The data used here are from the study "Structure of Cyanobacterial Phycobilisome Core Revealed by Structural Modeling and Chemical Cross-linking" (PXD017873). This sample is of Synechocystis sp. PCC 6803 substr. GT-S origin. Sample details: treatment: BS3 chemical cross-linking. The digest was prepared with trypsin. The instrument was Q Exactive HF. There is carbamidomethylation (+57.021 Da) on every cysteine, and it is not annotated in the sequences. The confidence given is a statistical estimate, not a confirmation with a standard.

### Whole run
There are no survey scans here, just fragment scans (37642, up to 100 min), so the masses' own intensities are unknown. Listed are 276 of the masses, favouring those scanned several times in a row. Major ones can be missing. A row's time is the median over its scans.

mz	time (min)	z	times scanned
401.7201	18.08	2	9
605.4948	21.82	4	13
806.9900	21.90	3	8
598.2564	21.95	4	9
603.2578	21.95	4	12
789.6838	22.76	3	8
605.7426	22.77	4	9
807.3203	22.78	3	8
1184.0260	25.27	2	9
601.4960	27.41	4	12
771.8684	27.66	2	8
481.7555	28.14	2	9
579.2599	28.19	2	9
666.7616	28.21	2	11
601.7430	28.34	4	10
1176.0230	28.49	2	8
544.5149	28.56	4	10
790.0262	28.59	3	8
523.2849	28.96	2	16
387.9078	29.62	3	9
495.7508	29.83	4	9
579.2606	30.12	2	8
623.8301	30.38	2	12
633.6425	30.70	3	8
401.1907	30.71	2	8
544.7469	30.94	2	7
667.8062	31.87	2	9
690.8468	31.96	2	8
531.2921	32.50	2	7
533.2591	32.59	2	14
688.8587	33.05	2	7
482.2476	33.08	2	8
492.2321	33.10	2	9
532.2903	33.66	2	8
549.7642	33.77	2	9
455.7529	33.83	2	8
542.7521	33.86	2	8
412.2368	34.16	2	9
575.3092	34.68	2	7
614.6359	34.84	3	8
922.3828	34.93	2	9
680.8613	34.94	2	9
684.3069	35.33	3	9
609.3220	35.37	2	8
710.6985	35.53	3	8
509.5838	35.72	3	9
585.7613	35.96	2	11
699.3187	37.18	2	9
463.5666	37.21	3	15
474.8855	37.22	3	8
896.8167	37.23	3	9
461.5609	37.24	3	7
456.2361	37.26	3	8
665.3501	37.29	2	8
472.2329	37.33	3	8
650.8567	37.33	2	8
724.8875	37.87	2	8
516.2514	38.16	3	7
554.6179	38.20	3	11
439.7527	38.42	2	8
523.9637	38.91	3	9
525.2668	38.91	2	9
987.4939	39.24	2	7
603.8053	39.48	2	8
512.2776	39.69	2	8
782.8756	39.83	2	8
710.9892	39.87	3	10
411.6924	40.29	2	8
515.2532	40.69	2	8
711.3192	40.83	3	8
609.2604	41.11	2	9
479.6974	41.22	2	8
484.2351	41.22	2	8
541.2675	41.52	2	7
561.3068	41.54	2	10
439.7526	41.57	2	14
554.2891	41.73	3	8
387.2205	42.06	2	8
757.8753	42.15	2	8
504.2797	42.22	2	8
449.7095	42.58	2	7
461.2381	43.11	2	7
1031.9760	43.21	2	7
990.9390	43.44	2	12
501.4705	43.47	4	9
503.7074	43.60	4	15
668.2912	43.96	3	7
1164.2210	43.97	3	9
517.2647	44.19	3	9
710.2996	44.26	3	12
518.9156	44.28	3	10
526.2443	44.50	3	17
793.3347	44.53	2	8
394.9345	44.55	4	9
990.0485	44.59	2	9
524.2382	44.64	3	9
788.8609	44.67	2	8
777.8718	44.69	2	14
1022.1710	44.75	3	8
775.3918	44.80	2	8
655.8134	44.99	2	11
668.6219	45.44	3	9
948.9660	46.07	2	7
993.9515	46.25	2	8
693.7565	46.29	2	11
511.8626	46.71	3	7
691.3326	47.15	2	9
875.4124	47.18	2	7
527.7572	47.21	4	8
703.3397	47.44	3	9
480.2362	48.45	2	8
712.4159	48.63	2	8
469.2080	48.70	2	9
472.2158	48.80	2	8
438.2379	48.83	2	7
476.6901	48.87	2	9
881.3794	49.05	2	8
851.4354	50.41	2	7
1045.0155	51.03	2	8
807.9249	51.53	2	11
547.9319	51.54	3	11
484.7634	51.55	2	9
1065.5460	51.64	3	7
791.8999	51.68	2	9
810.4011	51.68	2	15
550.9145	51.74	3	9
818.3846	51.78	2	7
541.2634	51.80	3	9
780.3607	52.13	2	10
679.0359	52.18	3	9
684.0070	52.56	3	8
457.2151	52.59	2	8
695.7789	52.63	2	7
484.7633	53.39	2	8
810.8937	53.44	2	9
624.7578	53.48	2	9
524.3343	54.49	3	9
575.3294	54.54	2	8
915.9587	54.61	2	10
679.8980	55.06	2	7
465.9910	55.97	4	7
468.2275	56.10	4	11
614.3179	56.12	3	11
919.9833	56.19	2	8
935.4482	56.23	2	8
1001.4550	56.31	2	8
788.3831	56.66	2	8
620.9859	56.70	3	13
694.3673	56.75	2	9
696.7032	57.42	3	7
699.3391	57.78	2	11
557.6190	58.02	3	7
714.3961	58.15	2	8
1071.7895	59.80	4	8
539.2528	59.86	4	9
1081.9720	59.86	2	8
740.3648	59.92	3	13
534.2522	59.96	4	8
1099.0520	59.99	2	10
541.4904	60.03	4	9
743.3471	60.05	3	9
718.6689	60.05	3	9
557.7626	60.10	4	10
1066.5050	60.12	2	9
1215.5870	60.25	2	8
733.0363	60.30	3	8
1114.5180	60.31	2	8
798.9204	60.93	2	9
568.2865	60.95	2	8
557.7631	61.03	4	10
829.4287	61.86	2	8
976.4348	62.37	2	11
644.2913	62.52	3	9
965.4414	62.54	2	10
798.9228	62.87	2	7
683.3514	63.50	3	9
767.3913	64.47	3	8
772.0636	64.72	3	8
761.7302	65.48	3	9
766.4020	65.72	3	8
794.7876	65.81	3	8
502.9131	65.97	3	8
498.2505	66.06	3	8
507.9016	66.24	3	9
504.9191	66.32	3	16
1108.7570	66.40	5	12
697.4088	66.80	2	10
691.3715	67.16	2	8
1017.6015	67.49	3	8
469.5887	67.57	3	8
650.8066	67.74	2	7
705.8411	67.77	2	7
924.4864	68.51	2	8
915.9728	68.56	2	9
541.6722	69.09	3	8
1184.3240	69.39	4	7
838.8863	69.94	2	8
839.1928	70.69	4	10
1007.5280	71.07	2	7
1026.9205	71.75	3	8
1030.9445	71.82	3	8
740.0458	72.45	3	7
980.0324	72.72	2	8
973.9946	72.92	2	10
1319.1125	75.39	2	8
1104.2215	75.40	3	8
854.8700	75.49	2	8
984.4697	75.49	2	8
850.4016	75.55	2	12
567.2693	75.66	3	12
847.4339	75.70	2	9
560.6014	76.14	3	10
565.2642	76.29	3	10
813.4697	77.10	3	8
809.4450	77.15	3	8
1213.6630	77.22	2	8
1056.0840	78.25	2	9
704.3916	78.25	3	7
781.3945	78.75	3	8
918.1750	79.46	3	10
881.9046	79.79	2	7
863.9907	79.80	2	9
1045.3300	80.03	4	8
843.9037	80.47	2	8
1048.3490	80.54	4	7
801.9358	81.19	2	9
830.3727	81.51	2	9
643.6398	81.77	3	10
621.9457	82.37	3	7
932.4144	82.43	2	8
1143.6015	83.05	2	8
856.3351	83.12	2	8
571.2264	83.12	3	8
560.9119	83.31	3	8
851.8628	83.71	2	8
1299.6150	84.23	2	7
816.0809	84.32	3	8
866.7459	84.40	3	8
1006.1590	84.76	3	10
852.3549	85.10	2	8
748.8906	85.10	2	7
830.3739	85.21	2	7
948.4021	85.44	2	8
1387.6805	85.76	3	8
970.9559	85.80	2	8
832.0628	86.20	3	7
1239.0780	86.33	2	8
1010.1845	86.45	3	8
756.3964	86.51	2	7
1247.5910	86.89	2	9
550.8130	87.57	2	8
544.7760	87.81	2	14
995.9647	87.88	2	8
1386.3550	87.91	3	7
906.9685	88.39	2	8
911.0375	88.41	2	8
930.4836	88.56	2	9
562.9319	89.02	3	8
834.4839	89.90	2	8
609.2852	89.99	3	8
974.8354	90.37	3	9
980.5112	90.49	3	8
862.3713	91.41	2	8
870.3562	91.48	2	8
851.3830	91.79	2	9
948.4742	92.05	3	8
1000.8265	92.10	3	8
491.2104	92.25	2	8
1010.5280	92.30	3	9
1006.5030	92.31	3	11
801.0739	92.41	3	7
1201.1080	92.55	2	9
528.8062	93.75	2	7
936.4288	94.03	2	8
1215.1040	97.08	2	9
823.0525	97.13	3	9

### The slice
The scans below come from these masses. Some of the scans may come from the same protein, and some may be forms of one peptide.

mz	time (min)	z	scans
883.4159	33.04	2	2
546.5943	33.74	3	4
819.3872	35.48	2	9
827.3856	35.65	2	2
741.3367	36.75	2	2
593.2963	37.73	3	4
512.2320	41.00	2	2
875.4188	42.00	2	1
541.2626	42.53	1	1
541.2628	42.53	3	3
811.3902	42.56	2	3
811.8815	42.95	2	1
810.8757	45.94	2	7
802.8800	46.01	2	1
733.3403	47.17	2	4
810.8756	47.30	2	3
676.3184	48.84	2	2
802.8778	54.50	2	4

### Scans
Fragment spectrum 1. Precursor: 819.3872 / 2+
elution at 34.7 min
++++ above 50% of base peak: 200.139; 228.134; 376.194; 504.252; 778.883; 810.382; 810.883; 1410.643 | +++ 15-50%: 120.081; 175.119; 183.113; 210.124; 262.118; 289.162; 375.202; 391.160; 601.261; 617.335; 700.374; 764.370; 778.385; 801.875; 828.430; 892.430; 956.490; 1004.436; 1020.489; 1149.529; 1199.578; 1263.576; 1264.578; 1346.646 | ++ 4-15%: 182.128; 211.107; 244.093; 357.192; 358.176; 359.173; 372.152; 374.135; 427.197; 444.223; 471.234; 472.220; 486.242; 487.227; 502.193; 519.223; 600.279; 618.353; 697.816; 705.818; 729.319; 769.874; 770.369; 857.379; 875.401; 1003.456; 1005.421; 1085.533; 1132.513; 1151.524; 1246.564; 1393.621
Plausible peptides: {"QVFNEQQM(ox)IQSNR": "near certain, 99%"}
Source protein: Photosystem I-associated linker protein CpcL (cpcL, P74625)
Annotation:
120.081	imm. F
175.119	y1
200.139	a2
210.124	b2-H2O
211.107	b2-NH3
228.134	b2
244.093	int. NE
262.118	int. FN
289.162	y2
357.192	b3-H2O
358.176	b3-NH3
372.152	int. NEQ
375.202	b3
376.194	y3
391.160	int. FNE
471.234	b4-H2O
472.220	b4-NH3
486.242	y4-H2O
487.227	y4-NH3
504.252	y4
519.223	int. FNEQ
600.279	b5-H2O
601.261	b5-NH3
617.335	y5
700.374	y6-CH4SO
705.818	y11++
729.319	b6-NH3
764.370	y6
810.382	precursor-H2O++
810.883	precursor-NH3++
828.430	y7-CH4SO
857.379	b7-NH3
875.401	y7-NH3
892.430	y7
956.490	y8-CH4SO
1003.456	y8-NH3
1020.489	y8
1085.533	y9-CH4SO
1132.513	y9-NH3
1149.529	y9
1199.578	y10-CH4SO
1263.576	y10
1264.578	y10 isotope
1346.646	y11-CH4SO
1393.621	y11-NH3
1410.643	y11

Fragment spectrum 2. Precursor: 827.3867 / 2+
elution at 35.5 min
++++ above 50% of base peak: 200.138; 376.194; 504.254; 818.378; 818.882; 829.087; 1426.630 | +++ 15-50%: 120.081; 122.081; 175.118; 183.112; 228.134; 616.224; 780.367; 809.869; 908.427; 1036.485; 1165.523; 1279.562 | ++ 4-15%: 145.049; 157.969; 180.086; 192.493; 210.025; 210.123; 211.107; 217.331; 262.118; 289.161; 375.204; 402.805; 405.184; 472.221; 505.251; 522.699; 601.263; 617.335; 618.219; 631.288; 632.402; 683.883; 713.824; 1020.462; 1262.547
Against scan 1, the neutral mass is about 16.00 Da heavier. Shared peaks include that scan's b2, b3, y1, y2, y3, y4 and y5. Moved by the same mass: that scan's y6 to 780.367, y7 to 908.427, y8 to 1036.485, y9 to 1165.523, y10 to 1279.562.
Plausible peptides: {"QVFNEQQM(diox)IQSNR": "very likely, 90%"}
Source protein: Photosystem I-associated linker protein CpcL (cpcL, P74625)
Annotation:
120.081	imm. F
175.118	y1
200.138	a2
210.123	b2-H2O
211.107	b2-NH3
228.134	b2
262.118	int. FN
289.161	y2
375.204	b3
376.194	y3
472.221	b4-NH3
504.254	y4
601.263	b5-NH3
617.335	y5
631.288	y10-H2O++
713.824	y11++
780.367	y6
818.378	precursor-H2O++
818.882	precursor-NH3++
908.427	y7
1036.485	y8
1165.523	y9
1262.547	y10-NH3
1279.562	y10
1426.630	y11

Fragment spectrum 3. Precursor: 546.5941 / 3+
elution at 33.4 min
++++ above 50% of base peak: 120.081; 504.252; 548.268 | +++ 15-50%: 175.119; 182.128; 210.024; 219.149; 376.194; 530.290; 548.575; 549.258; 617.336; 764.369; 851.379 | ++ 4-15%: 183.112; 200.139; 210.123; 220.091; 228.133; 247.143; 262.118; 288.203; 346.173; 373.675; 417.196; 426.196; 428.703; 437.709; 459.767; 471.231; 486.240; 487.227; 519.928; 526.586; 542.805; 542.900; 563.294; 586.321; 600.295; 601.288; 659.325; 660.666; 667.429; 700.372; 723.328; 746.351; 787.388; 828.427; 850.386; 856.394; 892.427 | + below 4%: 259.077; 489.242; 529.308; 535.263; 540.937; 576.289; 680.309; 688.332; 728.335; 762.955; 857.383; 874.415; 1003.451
The same neutral mass as scan 1, at another charge. Recurring here: that scan's b2, y1, y3, y4, y5, y6 and y7.
Plausible peptides: {"QVFNEQQM(ox)IQSNR": "near certain, 99%"}
Source protein: Photosystem I-associated linker protein CpcL (cpcL, P74625)
Annotation:
120.081	imm. F
175.119	y1
200.139	a2
210.123	b2-H2O
219.149	int. VF-CO
228.133	b2
247.143	int. VF
262.118	int. FN
376.194	y3
437.709	y7-H2O++
471.231	b4-H2O
486.240	y4-H2O
487.227	y4-NH3
489.242	b4
504.252	y4
617.336	y5
700.372	y6-CH4SO
728.335	b6-H2O
746.351	b6
764.369	y6
828.427	y7-CH4SO
856.394	b7-H2O
857.383	b7-NH3
874.415	b7
892.427	y7
1003.451	y8-NH3

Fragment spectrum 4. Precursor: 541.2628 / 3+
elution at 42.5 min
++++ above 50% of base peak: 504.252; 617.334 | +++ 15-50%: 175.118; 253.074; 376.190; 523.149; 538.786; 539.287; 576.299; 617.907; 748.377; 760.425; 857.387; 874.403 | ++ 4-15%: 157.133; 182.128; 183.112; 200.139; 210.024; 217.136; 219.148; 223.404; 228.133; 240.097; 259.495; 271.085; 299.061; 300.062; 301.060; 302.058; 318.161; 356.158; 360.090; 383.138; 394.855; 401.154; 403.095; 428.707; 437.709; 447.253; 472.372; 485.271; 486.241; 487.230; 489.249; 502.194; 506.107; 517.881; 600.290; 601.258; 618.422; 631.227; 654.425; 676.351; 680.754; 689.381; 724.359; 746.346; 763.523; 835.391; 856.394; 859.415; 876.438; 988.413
Compared with scan 1, the neutral mass is about 15.99 Da lighter. Shared peaks include that scan's b2, y1, y3, y4 and y5. Shifted by that mass: scan 1's y6 to 748.377, y7 to 876.438.
Plausible peptides: {"QVFNEQQMIQSNR": "near certain, 99%"}
Source protein: Photosystem I-associated linker protein CpcL (cpcL, P74625)
Annotation:
175.118	y1
200.139	a2
228.133	b2
376.190	y3
486.241	y4-H2O
487.230	y4-NH3
489.249	b4
504.252	y4
601.258	b5-NH3
617.334	y5
746.346	b6
748.377	y6
856.394	b7-H2O
857.387	b7-NH3
859.415	y7-NH3
874.403	b7
876.438	y7
988.413	b8-NH3

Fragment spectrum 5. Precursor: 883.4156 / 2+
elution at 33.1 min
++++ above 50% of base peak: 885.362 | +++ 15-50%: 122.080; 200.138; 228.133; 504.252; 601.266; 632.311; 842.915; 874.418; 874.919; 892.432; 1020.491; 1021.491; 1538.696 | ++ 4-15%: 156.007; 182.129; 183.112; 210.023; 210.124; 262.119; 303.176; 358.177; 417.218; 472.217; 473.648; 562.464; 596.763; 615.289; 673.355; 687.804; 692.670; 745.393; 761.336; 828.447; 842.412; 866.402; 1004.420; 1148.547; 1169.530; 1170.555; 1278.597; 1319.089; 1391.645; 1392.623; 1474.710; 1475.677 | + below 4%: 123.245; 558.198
Compared with scan 3, the neutral mass is about 128.06 Da heavier. Shared peaks include that scan's b2 and b7. Shifted by that mass: that scan's y1 to 303.176 (y2 here), y3 to 504.252 (y4 here), y4 to 632.311 (y5 here), y5 to 745.393 (y6 here), y6 to 892.432 (y7 here).
Plausible peptides: {"QVFNEQQM(ox)IQSNRQ": "near certain, 99%"}
Source protein: Photosystem I-associated linker protein CpcL (cpcL, P74625)
Annotation:
200.138	a2
210.124	b2-H2O
228.133	b2
262.119	int. FN
303.176	y2
358.177	b3-NH3
417.218	y3
472.217	b4-NH3
504.252	y4
601.266	b5-NH3
615.289	y5-NH3
632.311	y5
687.804	y11-NH3++
745.393	y6
761.336	y12-NH3++
874.418	b7
874.919	precursor-NH3++
892.432	y7
1004.420	b8-NH3
1020.491	y8
1021.491	y8 isotope
1148.547	y9
1391.645	y11
1474.710	y12-CH4SO
1538.696	y12

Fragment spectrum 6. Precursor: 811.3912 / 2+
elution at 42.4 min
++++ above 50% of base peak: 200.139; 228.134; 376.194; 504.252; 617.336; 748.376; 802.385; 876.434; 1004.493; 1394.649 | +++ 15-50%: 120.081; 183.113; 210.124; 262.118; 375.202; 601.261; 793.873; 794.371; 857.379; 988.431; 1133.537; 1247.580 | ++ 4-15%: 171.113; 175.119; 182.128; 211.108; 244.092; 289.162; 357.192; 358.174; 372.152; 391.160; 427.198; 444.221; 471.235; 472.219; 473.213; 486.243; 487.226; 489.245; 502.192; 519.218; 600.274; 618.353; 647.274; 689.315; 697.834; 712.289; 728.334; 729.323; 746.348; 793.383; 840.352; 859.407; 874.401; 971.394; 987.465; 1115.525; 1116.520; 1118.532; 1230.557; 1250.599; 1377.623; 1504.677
Same neutral mass as scan 4, in a different charge state and at about the same time. Recurring here: that scan's b6, b7, y1, y3, y4, y5, y6 and y7.
Plausible peptides: {"QVFNEQQMIQSNR": "near certain, 99%"}
Source protein: Photosystem I-associated linker protein CpcL (cpcL, P74625)
Annotation:
120.081	imm. F
175.119	y1
200.139	a2
210.124	b2-H2O
211.108	b2-NH3
228.134	b2
244.092	int. NE
262.118	int. FN
289.162	y2
357.192	b3-H2O
358.174	b3-NH3
372.152	int. NEQ
375.202	b3
376.194	y3
391.160	int. FNE
471.235	b4-H2O
472.219	b4-NH3
486.243	y4-H2O
487.226	y4-NH3
489.245	b4
504.252	y4
519.218	int. FNEQ
600.274	b5-H2O
601.261	b5-NH3
617.336	y5
689.315	y11-NH3++
697.834	y11++
728.334	b6-H2O
729.323	b6-NH3
746.348	b6
748.376	y6
802.385	precursor-H2O++
857.379	b7-NH3
859.407	y7-NH3
874.401	b7
876.434	y7
987.465	y8-NH3
1004.493	y8
1115.525	y9-H2O
1116.520	y9-NH3
1118.532	b9
1133.537	y9
1230.557	y10-NH3
1247.580	y10
1377.623	y11-NH3
1394.649	y11

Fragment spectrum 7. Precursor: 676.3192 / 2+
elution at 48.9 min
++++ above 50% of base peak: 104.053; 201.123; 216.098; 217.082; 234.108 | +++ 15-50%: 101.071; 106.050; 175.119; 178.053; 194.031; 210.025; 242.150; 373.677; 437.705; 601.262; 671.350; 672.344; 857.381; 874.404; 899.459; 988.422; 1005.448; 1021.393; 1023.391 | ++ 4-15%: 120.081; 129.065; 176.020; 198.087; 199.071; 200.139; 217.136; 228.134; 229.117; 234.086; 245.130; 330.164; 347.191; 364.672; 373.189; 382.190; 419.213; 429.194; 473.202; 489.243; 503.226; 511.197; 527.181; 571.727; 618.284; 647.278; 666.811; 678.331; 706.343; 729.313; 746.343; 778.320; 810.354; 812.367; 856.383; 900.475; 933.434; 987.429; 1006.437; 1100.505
Relative to scan 4, this peptide measures about 270.14 Da lighter. The peaks in common include scan 4's b2, b4, b6 and b7. Shifted by that mass: scan 4's y3 to 106.050 (y1 here), y4 to 234.108 (y2 here), y5 to 347.191 (y3 here).
Plausible peptides: {"QVFNEQQMIQS": "near certain, 99%"}
Source protein: Photosystem I-associated linker protein CpcL (cpcL, P74625)
Annotation:
101.071	a1
104.053	imm. M
106.050	y1
120.081	imm. F
200.139	a2
216.098	y2-H2O
217.082	y2-NH3
217.136	int. MI-CO
228.134	b2
234.108	y2
242.150	int. IQ
245.130	int. MI
330.164	y3-NH3
347.191	y3
373.189	int. QMI
489.243	b4
601.262	b5-NH3
618.284	b5
729.313	b6-NH3
746.343	b6
856.383	b7-H2O
857.381	b7-NH3
874.404	b7
987.429	b8-H2O
988.422	b8-NH3
1005.448	b8
1100.505	b9-H2O

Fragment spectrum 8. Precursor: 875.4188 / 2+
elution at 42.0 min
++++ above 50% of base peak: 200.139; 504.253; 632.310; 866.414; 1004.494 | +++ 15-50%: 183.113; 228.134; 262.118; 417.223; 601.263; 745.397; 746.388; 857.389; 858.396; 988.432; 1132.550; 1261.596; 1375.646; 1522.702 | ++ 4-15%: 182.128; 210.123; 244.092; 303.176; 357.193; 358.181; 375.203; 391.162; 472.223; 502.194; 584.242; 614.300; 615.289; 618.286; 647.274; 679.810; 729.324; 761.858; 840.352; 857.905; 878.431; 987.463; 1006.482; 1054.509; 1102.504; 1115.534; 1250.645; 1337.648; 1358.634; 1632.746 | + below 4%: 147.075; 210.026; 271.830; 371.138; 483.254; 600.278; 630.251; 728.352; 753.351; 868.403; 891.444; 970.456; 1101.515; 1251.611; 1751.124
Relative to scan 5, this peptide measures about 15.99 Da lighter. The peaks in common include that scan's b2, y2, y3, y4, y5 and y6. Moved by the same mass: that scan's y8 to 1004.494, y9 to 1132.550, y11 to 1375.646, y12 to 1522.702.
Plausible peptides: {"QVFNEQQMIQSNRQ": "near certain, 99%"}
Source protein: Photosystem I-associated linker protein CpcL (cpcL, P74625)
Annotation:
147.075	y1
200.139	a2
210.123	b2-H2O
228.134	b2
244.092	int. NE
262.118	int. FN
303.176	y2
357.193	b3-H2O
358.181	b3-NH3
375.203	b3
391.162	int. FNE
417.223	y3
472.223	b4-NH3
504.253	y4
600.278	b5-H2O
601.263	b5-NH3
614.300	y5-H2O
615.289	y5-NH3
618.286	b5
632.310	y5
679.810	y11-NH3++
729.324	b6-NH3
745.397	y6
753.351	y12-NH3++
761.858	y12++
857.389	b7-NH3
866.414	precursor-H2O++
987.463	y8-NH3
988.432	b8-NH3
1004.494	y8
1101.515	b9-NH3
1115.534	y9-NH3
1132.550	y9
1261.596	y10
1375.646	y11
1522.702	y12

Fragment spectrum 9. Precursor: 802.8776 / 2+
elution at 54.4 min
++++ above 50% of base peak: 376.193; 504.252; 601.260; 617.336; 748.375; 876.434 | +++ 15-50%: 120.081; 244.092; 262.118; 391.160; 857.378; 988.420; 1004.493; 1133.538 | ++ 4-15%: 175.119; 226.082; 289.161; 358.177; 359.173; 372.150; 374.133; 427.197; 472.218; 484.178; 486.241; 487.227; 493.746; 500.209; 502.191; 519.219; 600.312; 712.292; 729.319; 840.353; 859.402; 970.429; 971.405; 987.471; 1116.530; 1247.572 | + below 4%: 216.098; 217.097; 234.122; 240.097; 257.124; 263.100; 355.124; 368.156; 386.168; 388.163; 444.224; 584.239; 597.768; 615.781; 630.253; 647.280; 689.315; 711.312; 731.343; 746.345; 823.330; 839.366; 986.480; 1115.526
Compared with scan 4, the neutral mass is about 17.03 Da lighter. Recurring here: scan 4's y1, y3, y4, y5, y6 and y7. Moved by the same mass: scan 4's b4 to 472.218, b6 to 729.319, b7 to 857.378.
Plausible peptides: {"(pyro)-QVFNEQQMIQSNR": "near certain, 99%"}
Source protein: Photosystem I-associated linker protein CpcL (cpcL, P74625)
Annotation:
120.081	imm. F
175.119	y1
216.098	int. QS
226.082	int. NE-H2O
234.122	int. FN-CO
244.092	int. NE
257.124	int. QQ
262.118	int. FN
289.161	y2
358.177	b3
368.156	int. EQQ-H2O
372.150	int. NEQ
376.193	y3
386.168	int. EQQ
388.163	int. QQM
391.160	int. FNE
444.224	a4
472.218	b4
486.241	y4-H2O
487.227	y4-NH3
493.746	y8-H2O++
500.209	int. NEQQ
504.252	y4
519.219	int. FNEQ
584.239	b5-NH3
600.312	y5-NH3
601.260	b5
615.781	y10-NH3++
617.336	y5
689.315	y11-NH3++
711.312	b6-H2O
712.292	b6-NH3
729.319	b6
731.343	y6-NH3
748.375	y6
839.366	b7-H2O
840.353	b7-NH3
857.378	b7
859.402	y7-NH3
876.434	y7
986.480	y8-H2O
987.471	y8-NH3
988.420	b8
1004.493	y8
1115.526	y9-H2O
1133.538	y9
1247.572	y10

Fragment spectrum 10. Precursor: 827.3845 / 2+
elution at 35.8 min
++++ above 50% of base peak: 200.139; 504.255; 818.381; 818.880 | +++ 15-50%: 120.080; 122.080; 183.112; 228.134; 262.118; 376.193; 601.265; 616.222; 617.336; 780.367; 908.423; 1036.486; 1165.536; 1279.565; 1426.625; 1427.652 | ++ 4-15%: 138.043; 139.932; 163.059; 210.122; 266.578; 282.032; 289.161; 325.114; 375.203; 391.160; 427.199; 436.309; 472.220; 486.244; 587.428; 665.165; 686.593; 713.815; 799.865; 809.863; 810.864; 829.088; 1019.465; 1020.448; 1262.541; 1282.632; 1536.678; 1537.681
Same precursor as scan 2 and at about the same time. Recurring here: scan 2's y5, y6, y7, y8, y9, y10, y11 and y11++.
Plausible peptides: {"QVFNEQQM(diox)IQSNR": "very likely, 90%"}
Source protein: Photosystem I-associated linker protein CpcL (cpcL, P74625)
Annotation:
120.080	imm. F
200.139	a2
210.122	b2-H2O
228.134	b2
262.118	int. FN
289.161	y2
375.203	b3
376.193	y3
391.160	int. FNE
472.220	b4-NH3
486.244	y4-H2O
504.255	y4
601.265	b5-NH3
617.336	y5
713.815	y11++
780.367	y6
818.381	precursor-H2O++
818.880	precursor-NH3++
908.423	y7
1019.465	y8-NH3
1036.486	y8
1165.536	y9
1262.541	y10-NH3
1279.565	y10
1426.625	y11

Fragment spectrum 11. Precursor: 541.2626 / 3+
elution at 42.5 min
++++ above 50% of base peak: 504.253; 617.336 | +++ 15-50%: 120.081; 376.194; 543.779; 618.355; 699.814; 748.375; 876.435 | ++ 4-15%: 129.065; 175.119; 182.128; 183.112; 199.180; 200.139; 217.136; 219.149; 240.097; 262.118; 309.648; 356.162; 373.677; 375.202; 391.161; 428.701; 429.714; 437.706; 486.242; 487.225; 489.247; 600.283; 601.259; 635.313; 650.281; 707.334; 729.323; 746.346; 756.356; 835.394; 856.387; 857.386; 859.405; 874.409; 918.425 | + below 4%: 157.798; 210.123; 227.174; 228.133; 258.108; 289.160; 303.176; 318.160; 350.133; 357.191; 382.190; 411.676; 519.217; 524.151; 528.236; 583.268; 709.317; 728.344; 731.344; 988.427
Same precursor as scan 4 and at about the same time. The peaks in common include scan 4's b6, b7, y1, y3, y4, y5, y6 and y7.
Plausible peptides: {"QVFNEQQMIQSNR": "near certain, 99%"}
Source protein: Photosystem I-associated linker protein CpcL (cpcL, P74625)
Annotation:
120.081	imm. F
175.119	y1
200.139	a2
210.123	b2-H2O
228.133	b2
240.097	int. EQ-H2O
258.108	int. EQ
262.118	int. FN
289.160	y2
357.191	b3-H2O
375.202	b3
376.194	y3
391.161	int. FNE
429.714	y7-H2O++
486.242	y4-H2O
487.225	y4-NH3
489.247	b4
504.253	y4
519.217	int. FNEQ
600.283	b5-H2O
601.259	b5-NH3
617.336	y5
728.344	b6-H2O
729.323	b6-NH3
731.344	y6-NH3
746.346	b6
748.375	y6
856.387	b7-H2O
857.386	b7-NH3
859.405	y7-NH3
874.409	b7
876.435	y7
988.427	b8-NH3

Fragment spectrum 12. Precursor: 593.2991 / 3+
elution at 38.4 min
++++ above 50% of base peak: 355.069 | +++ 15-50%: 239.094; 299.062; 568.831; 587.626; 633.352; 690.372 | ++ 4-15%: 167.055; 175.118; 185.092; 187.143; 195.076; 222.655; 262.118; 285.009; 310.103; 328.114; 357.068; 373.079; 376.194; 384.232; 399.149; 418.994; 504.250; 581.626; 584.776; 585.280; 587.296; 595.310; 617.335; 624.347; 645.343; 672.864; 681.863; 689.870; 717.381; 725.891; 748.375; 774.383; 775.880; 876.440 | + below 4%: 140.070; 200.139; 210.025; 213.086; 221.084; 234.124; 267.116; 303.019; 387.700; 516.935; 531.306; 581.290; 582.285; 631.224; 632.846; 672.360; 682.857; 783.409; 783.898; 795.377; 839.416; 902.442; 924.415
Compared with scan 6, the neutral mass is about 156.11 Da heavier. The peaks in common include scan 6's y1, y3, y4, y5, y6 and y7. Moved by the same mass: scan 6's b2 to 384.232 (b3 here), b3 to 531.306 (b4 here), b4 to 645.343 (b5 here), b6 to 902.442 (b7 here).
Plausible peptides: {"RQVFNEQQMIQSNR": "near certain, 99%"}
Source protein: Photosystem I-associated linker protein CpcL (cpcL, P74625)
Annotation:
175.118	y1
376.194	y3
384.232	b3
387.700	b6++
504.250	y4
531.306	b4
587.296	precursor-H2O+++
587.626	precursor-NH3+++
617.335	y5
645.343	b5
748.375	y6
774.383	b6
876.440	y7
902.442	b7

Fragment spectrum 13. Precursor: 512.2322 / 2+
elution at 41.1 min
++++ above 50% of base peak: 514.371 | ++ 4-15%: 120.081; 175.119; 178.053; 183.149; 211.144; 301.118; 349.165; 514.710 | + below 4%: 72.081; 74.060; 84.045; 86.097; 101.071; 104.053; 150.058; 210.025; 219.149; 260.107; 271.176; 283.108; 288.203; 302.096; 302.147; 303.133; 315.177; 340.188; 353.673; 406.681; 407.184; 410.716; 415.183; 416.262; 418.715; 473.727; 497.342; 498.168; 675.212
Plausible peptides: {"QVFNEQQM": "long shot, 35%"}
Source protein: Photosystem I-associated linker protein CpcL (cpcL, P74625), if the peptide is right
Annotation:
72.081	imm. V
84.045	imm. E-H2O
101.071	a1
104.053	imm. M
120.081	imm. F
150.058	y1
260.107	y2-H2O

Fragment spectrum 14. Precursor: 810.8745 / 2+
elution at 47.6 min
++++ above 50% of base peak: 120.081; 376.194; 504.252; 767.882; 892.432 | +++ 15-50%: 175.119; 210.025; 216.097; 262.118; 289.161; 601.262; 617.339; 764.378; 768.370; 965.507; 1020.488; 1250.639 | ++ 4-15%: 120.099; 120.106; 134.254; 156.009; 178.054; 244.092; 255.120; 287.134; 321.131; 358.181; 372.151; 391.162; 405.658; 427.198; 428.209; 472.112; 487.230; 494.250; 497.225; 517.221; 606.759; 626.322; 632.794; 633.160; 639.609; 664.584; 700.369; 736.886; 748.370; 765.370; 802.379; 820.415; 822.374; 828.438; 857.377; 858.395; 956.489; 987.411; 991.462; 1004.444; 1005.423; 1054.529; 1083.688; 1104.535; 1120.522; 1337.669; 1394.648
Compared with scan 9, this peptide measures about 15.99 Da heavier. Recurring here: that scan's b5, b7, y1, y2, y3, y4 and y5. Shifted by that mass: scan 9's y6 to 764.378, y7 to 892.432, y8 to 1020.488.
Plausible peptides: {"(pyro)-QVFNEQQM(ox)IQSNR": "near certain, 99%"}
Source protein: Photosystem I-associated linker protein CpcL (cpcL, P74625)
Annotation:
120.081	imm. F
175.119	y1
216.097	int. QS
244.092	int. NE
262.118	int. FN
289.161	y2
358.181	y3-H2O
372.151	int. NEQ
376.194	y3
391.162	int. FNE
487.230	y4-NH3
504.252	y4
601.262	b5
617.339	y5
700.369	y6-CH4SO
764.378	y6
857.377	b7
892.432	y7
956.489	y8-CH4SO
1020.488	y8

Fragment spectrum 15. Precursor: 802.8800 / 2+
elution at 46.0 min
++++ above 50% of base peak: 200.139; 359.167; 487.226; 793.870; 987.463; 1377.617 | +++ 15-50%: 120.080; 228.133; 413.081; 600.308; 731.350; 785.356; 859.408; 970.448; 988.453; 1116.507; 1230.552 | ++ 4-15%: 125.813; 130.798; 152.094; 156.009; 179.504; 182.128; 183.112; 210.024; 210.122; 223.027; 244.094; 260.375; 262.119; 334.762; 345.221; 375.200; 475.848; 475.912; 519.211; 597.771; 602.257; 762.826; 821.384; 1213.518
Relative to scan 11, the neutral mass is about 17.02 Da lighter. The peaks in common include scan 11's b2 and b3. Moved by the same mass: scan 11's y3 to 359.167, y4 to 487.226, y5 to 600.308, y6 to 731.350, y7 to 859.408.
Plausible peptides: {"QVFNEQQMIQSN(-nh3)R": "likely, 70%"}
Source protein: Photosystem I-associated linker protein CpcL (cpcL, P74625), if the peptide is right
Annotation:
120.080	imm. F
200.139	a2
210.122	b2-H2O
228.133	b2
244.094	int. NE
262.119	int. FN
359.167	y3
375.200	b3
487.226	y4
600.308	y5
731.350	y6
793.870	precursor-H2O++
859.408	y7
970.448	y8-NH3
987.463	y8
1116.507	y9
1213.518	y10-NH3
1230.552	y10
1377.617	y11

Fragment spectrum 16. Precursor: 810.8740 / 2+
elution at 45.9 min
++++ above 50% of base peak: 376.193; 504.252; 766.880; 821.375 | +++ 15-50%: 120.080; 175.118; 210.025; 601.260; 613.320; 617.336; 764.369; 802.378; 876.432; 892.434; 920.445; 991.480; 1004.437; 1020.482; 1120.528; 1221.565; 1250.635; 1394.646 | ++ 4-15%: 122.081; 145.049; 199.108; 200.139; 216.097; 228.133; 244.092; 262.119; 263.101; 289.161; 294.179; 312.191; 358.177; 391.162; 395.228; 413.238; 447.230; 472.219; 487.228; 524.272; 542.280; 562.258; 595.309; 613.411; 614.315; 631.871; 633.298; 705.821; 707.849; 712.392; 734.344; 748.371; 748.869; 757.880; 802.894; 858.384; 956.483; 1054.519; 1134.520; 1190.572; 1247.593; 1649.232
The same precursor as scan 14, but 2 min earlier. The peaks in common include scan 14's y1, y2, y3, y4, y5, y6, y7 and y8.
Plausible peptides: {"(pyro)-QVFNEQQM(ox)IQSNR": "near certain, 99%"}
Source protein: Photosystem I-associated linker protein CpcL (cpcL, P74625)
Annotation:
120.080	imm. F
175.118	y1
289.161	y2
358.177	b3
376.193	y3
391.162	int. FNE
472.219	b4
487.228	y4-NH3
504.252	y4
601.260	b5
617.336	y5
705.821	y11++
764.369	y6
892.434	y7
956.483	y8-CH4SO
1020.482	y8

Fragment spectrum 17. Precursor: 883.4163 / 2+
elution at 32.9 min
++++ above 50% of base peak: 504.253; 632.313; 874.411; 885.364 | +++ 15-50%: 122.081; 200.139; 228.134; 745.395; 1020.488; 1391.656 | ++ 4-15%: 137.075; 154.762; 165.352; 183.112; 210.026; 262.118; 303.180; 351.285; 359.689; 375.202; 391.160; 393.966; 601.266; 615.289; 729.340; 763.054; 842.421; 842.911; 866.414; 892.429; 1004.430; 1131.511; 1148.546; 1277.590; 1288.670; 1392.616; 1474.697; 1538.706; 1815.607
The same precursor as scan 5 and at about the same time. The peaks in common include that scan's y2, y4, y5, y6, y7, y8, y9 and y12.
Plausible peptides: {"QVFNEQQM(ox)IQSNRQ": "near certain, 99%"}
Source protein: Photosystem I-associated linker protein CpcL (cpcL, P74625)
Annotation:
200.139	a2
228.134	b2
262.118	int. FN
303.180	y2
375.202	b3
391.160	int. FNE
504.253	y4
601.266	b5-NH3
615.289	y5-NH3
632.313	y5
745.395	y6
874.411	b7
892.429	y7
1020.488	y8
1131.511	y9-NH3
1148.546	y9
1277.590	y10
1474.697	y12-CH4SO
1538.706	y12

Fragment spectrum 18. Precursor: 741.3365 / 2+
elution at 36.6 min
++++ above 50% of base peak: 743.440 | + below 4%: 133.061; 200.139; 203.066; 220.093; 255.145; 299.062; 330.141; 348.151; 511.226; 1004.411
Against scan 1, the neutral mass is about 156.10 Da lighter. Moved by the same mass: scan 1's y2 to 133.061 (y1 here), y3 to 220.093 (y2 here), y4 to 348.151 (y3 here).
Plausible peptides: {"QVFNEQQM(ox)IQSN": "very likely, 90%"}
Source protein: Photosystem I-associated linker protein CpcL (cpcL, P74625)
Annotation:
133.061	y1
200.139	a2
203.066	y2-NH3
220.093	y2
330.141	y3-H2O
348.151	y3
1004.411	b8-NH3

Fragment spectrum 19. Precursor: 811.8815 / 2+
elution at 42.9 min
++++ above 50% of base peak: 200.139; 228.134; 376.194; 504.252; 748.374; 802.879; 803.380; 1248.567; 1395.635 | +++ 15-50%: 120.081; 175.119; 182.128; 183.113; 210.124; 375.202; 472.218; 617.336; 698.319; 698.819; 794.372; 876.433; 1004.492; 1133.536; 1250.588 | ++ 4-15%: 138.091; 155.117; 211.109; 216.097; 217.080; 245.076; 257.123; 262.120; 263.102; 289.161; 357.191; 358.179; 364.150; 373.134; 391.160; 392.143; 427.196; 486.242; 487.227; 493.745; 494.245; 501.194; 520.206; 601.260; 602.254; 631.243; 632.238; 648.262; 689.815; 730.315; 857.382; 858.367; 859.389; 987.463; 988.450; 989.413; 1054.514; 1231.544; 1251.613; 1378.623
Compared with scan 6, this peptide measures about 0.98 Da heavier. Shared peaks include that scan's y2, y3, y4, y5, y6, y7, y8 and y9. Moved by the same mass, divided by the ion's charge: that scan's y10 to 1248.567, y11 to 1395.635, y11++ to 698.319.
Plausible peptides: {"QVFN(deam)EQQMIQSNR": "near certain, 99%"}
Source protein: Photosystem I-associated linker protein CpcL (cpcL, P74625)
Annotation:
120.081	imm. F
175.119	y1
200.139	a2
210.124	b2-H2O
211.109	b2-NH3
216.097	int. QS
217.080	int. N(deam)E-CO
228.134	b2
245.076	int. N(deam)E
257.123	int. QQ
263.102	int. FN(deam)
289.161	y2
357.191	b3-H2O
358.179	b3-NH3
373.134	int. N(deam)EQ
375.202	b3
376.194	y3
392.143	int. FN(deam)E
472.218	b4-H2O
486.242	y4-H2O
487.227	y4-NH3
493.745	y8-H2O++
501.194	int. N(deam)EQQ
504.252	y4
520.206	int. FN(deam)EQ
601.260	b5-H2O
617.336	y5
698.319	y11++
698.819	y11++ isotope
748.374	y6
802.879	precursor-H2O++
803.380	precursor-H2O++ isotope
857.382	b7-H2O
858.367	b7-NH3
876.433	y7
987.463	y8-NH3
1004.492	y8
1133.536	y9
1231.544	y10-NH3
1248.567	y10
1395.635	y11

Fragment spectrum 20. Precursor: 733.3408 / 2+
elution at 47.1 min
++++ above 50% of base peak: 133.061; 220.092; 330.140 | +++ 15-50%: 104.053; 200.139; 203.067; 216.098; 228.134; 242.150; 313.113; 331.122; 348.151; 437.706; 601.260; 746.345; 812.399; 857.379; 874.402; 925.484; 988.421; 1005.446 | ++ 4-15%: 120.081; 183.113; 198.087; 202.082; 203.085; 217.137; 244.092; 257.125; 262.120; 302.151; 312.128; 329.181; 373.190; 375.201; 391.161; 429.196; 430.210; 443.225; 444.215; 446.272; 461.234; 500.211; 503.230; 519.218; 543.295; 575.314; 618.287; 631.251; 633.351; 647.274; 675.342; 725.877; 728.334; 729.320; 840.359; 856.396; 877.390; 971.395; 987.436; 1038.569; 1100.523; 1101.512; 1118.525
Against scan 18, the neutral mass is about 15.99 Da lighter. Shared peaks include that scan's y1, y2 and y3.
Plausible peptides: {"QVFNEQQMIQSN": "near certain, 99%"}
Source protein: Photosystem I-associated linker protein CpcL (cpcL, P74625)
Annotation:
104.053	imm. M
120.081	imm. F
133.061	y1
198.087	int. QS-H2O
200.139	a2
202.082	y2-H2O
203.067	y2-NH3
216.098	int. QS
220.092	y2
228.134	b2
242.150	int. IQ
244.092	int. NE
257.125	int. QQ
262.120	int. FN
329.181	int. IQS
330.140	y3-H2O
331.122	y3-NH3
348.151	y3
373.190	int. QMI
375.201	b3
391.161	int. FNE
443.225	y4-H2O
461.234	y4
500.211	int. NEQQ
519.218	int. FNEQ
601.260	b5-NH3
618.287	b5
728.334	b6-H2O
729.320	b6-NH3
746.345	b6
856.396	b7-H2O
857.379	b7-NH3
874.402	b7
987.436	b8-H2O
988.421	b8-NH3
1005.446	b8
1100.523	b9-H2O
1118.525	b9

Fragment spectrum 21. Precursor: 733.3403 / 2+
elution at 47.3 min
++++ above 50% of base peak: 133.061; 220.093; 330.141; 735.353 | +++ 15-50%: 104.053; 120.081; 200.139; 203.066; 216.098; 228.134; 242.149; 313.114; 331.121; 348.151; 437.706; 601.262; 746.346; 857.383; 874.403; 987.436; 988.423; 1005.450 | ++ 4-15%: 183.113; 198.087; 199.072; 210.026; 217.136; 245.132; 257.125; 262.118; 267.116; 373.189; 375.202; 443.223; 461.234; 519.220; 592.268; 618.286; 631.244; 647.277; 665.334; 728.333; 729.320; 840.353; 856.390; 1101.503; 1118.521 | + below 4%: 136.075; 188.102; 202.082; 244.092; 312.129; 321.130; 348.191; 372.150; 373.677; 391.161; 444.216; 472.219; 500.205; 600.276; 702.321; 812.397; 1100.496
The same precursor as scan 20 and at about the same time. Shared peaks include that scan's b6, b7, b8, b9, y1, y2, y3 and y4.
Plausible peptides: {"QVFNEQQMIQSN": "near certain, 99%"}
Source protein: Photosystem I-associated linker protein CpcL (cpcL, P74625)
Annotation:
104.053	imm. M
120.081	imm. F
133.061	y1
188.102	int. QS-CO
198.087	int. QS-H2O
200.139	a2
202.082	y2-H2O
203.066	y2-NH3
216.098	int. QS
217.136	int. MI-CO
220.093	y2
228.134	b2
242.149	int. IQ
244.092	int. NE
245.132	int. MI
257.125	int. QQ
262.118	int. FN
330.141	y3-H2O
331.121	y3-NH3
348.151	y3
372.150	int. NEQ
373.189	int. QMI
375.202	b3
391.161	int. FNE
443.223	y4-H2O
461.234	y4
472.219	b4-NH3
500.205	int. NEQQ
519.220	int. FNEQ
592.268	y5
600.276	b5-H2O
601.262	b5-NH3
618.286	b5
702.321	y6-H2O
728.333	b6-H2O
729.320	b6-NH3
746.346	b6
856.390	b7-H2O
857.383	b7-NH3
874.403	b7
987.436	b8-H2O
988.423	b8-NH3
1005.450	b8
1101.503	b9-NH3
1118.521	b9

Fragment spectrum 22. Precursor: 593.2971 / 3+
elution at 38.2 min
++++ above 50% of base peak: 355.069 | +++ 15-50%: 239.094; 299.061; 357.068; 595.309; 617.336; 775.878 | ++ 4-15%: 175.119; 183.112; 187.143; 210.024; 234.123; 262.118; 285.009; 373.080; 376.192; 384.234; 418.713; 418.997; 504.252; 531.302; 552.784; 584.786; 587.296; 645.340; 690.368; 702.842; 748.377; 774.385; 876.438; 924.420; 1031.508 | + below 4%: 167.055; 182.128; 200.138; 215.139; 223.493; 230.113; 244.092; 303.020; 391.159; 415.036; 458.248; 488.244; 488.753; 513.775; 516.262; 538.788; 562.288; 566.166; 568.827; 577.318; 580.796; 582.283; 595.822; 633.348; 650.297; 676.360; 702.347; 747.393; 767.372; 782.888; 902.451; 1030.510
The same precursor as scan 12 and at about the same time. The peaks in common include scan 12's b6, b7, y1, y3, y4, y5, y6 and y7.
Plausible peptides: {"RQVFNEQQMIQSNR": "near certain, 99%"}
Source protein: Photosystem I-associated linker protein CpcL (cpcL, P74625)
Annotation:
175.119	y1
376.192	y3
384.234	b3
391.159	int. FNE
504.252	y4
531.302	b4
587.296	precursor-H2O+++
617.336	y5
645.340	b5
748.377	y6
774.385	b6
876.438	y7
902.451	b7
1030.510	b8
1031.508	b8 isotope

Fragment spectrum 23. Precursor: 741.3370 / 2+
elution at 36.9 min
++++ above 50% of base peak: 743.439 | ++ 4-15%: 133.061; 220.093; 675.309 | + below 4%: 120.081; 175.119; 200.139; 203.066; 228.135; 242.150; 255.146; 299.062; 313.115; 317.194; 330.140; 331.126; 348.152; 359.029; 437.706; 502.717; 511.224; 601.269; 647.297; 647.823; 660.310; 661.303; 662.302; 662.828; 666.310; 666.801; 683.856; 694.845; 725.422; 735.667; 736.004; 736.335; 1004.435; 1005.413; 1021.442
The same precursor as scan 18 and at about the same time. The peaks in common include that scan's y1, y2 and y3.
Plausible peptides: {"QVFNEQQM(ox)IQSN": "near certain, 99%"}
Source protein: Photosystem I-associated linker protein CpcL (cpcL, P74625)
Annotation:
120.081	imm. F
133.061	y1
200.139	a2
203.066	y2-NH3
220.093	y2
228.135	b2
330.140	y3-H2O
331.126	y3-NH3
348.152	y3
736.335	y6
1021.442	b8

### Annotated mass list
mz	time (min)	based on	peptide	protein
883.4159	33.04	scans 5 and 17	QVFNEQQM(ox)IQSNRQ	cpcL
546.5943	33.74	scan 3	QVFNEQQM(ox)IQSNR	cpcL
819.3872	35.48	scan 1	QVFNEQQM(ox)IQSNR	cpcL
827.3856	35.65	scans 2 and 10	QVFNEQQM(diox)IQSNR	cpcL
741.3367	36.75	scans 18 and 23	QVFNEQQM(ox)IQSN	cpcL
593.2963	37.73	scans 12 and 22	RQVFNEQQMIQSNR	cpcL
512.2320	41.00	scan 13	QVFNEQQM (only a guess)	cpcL, if the peptide is right
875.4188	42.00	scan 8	QVFNEQQMIQSNRQ	cpcL
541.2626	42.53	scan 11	QVFNEQQMIQSNR	cpcL
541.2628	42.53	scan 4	QVFNEQQMIQSNR	cpcL
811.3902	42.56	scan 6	QVFNEQQMIQSNR	cpcL
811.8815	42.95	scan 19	QVFN(deam)EQQMIQSNR	cpcL
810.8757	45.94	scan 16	(pyro)-QVFNEQQM(ox)IQSNR	cpcL
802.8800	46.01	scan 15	QVFNEQQMIQSN(-nh3)R (uncertain)	cpcL, if the peptide is right
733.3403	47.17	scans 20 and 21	QVFNEQQMIQSN	cpcL
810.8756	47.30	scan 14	(pyro)-QVFNEQQM(ox)IQSNR	cpcL
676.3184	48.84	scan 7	QVFNEQQMIQS	cpcL
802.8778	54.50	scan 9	(pyro)-QVFNEQQMIQSNR	cpcL

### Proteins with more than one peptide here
- Scans 1, 2, 3, 4, 5, 6, 7, 8, 9, 10, 11, 12, 14, 16, 17, 18, 19, 20, 21, 22 and 23: 5 peptides of Photosystem I-associated linker protein CpcL (cpcL, P74625). These scans cover residues 51-65 of its 249 residues. Scans 13 and 15 may belong here too.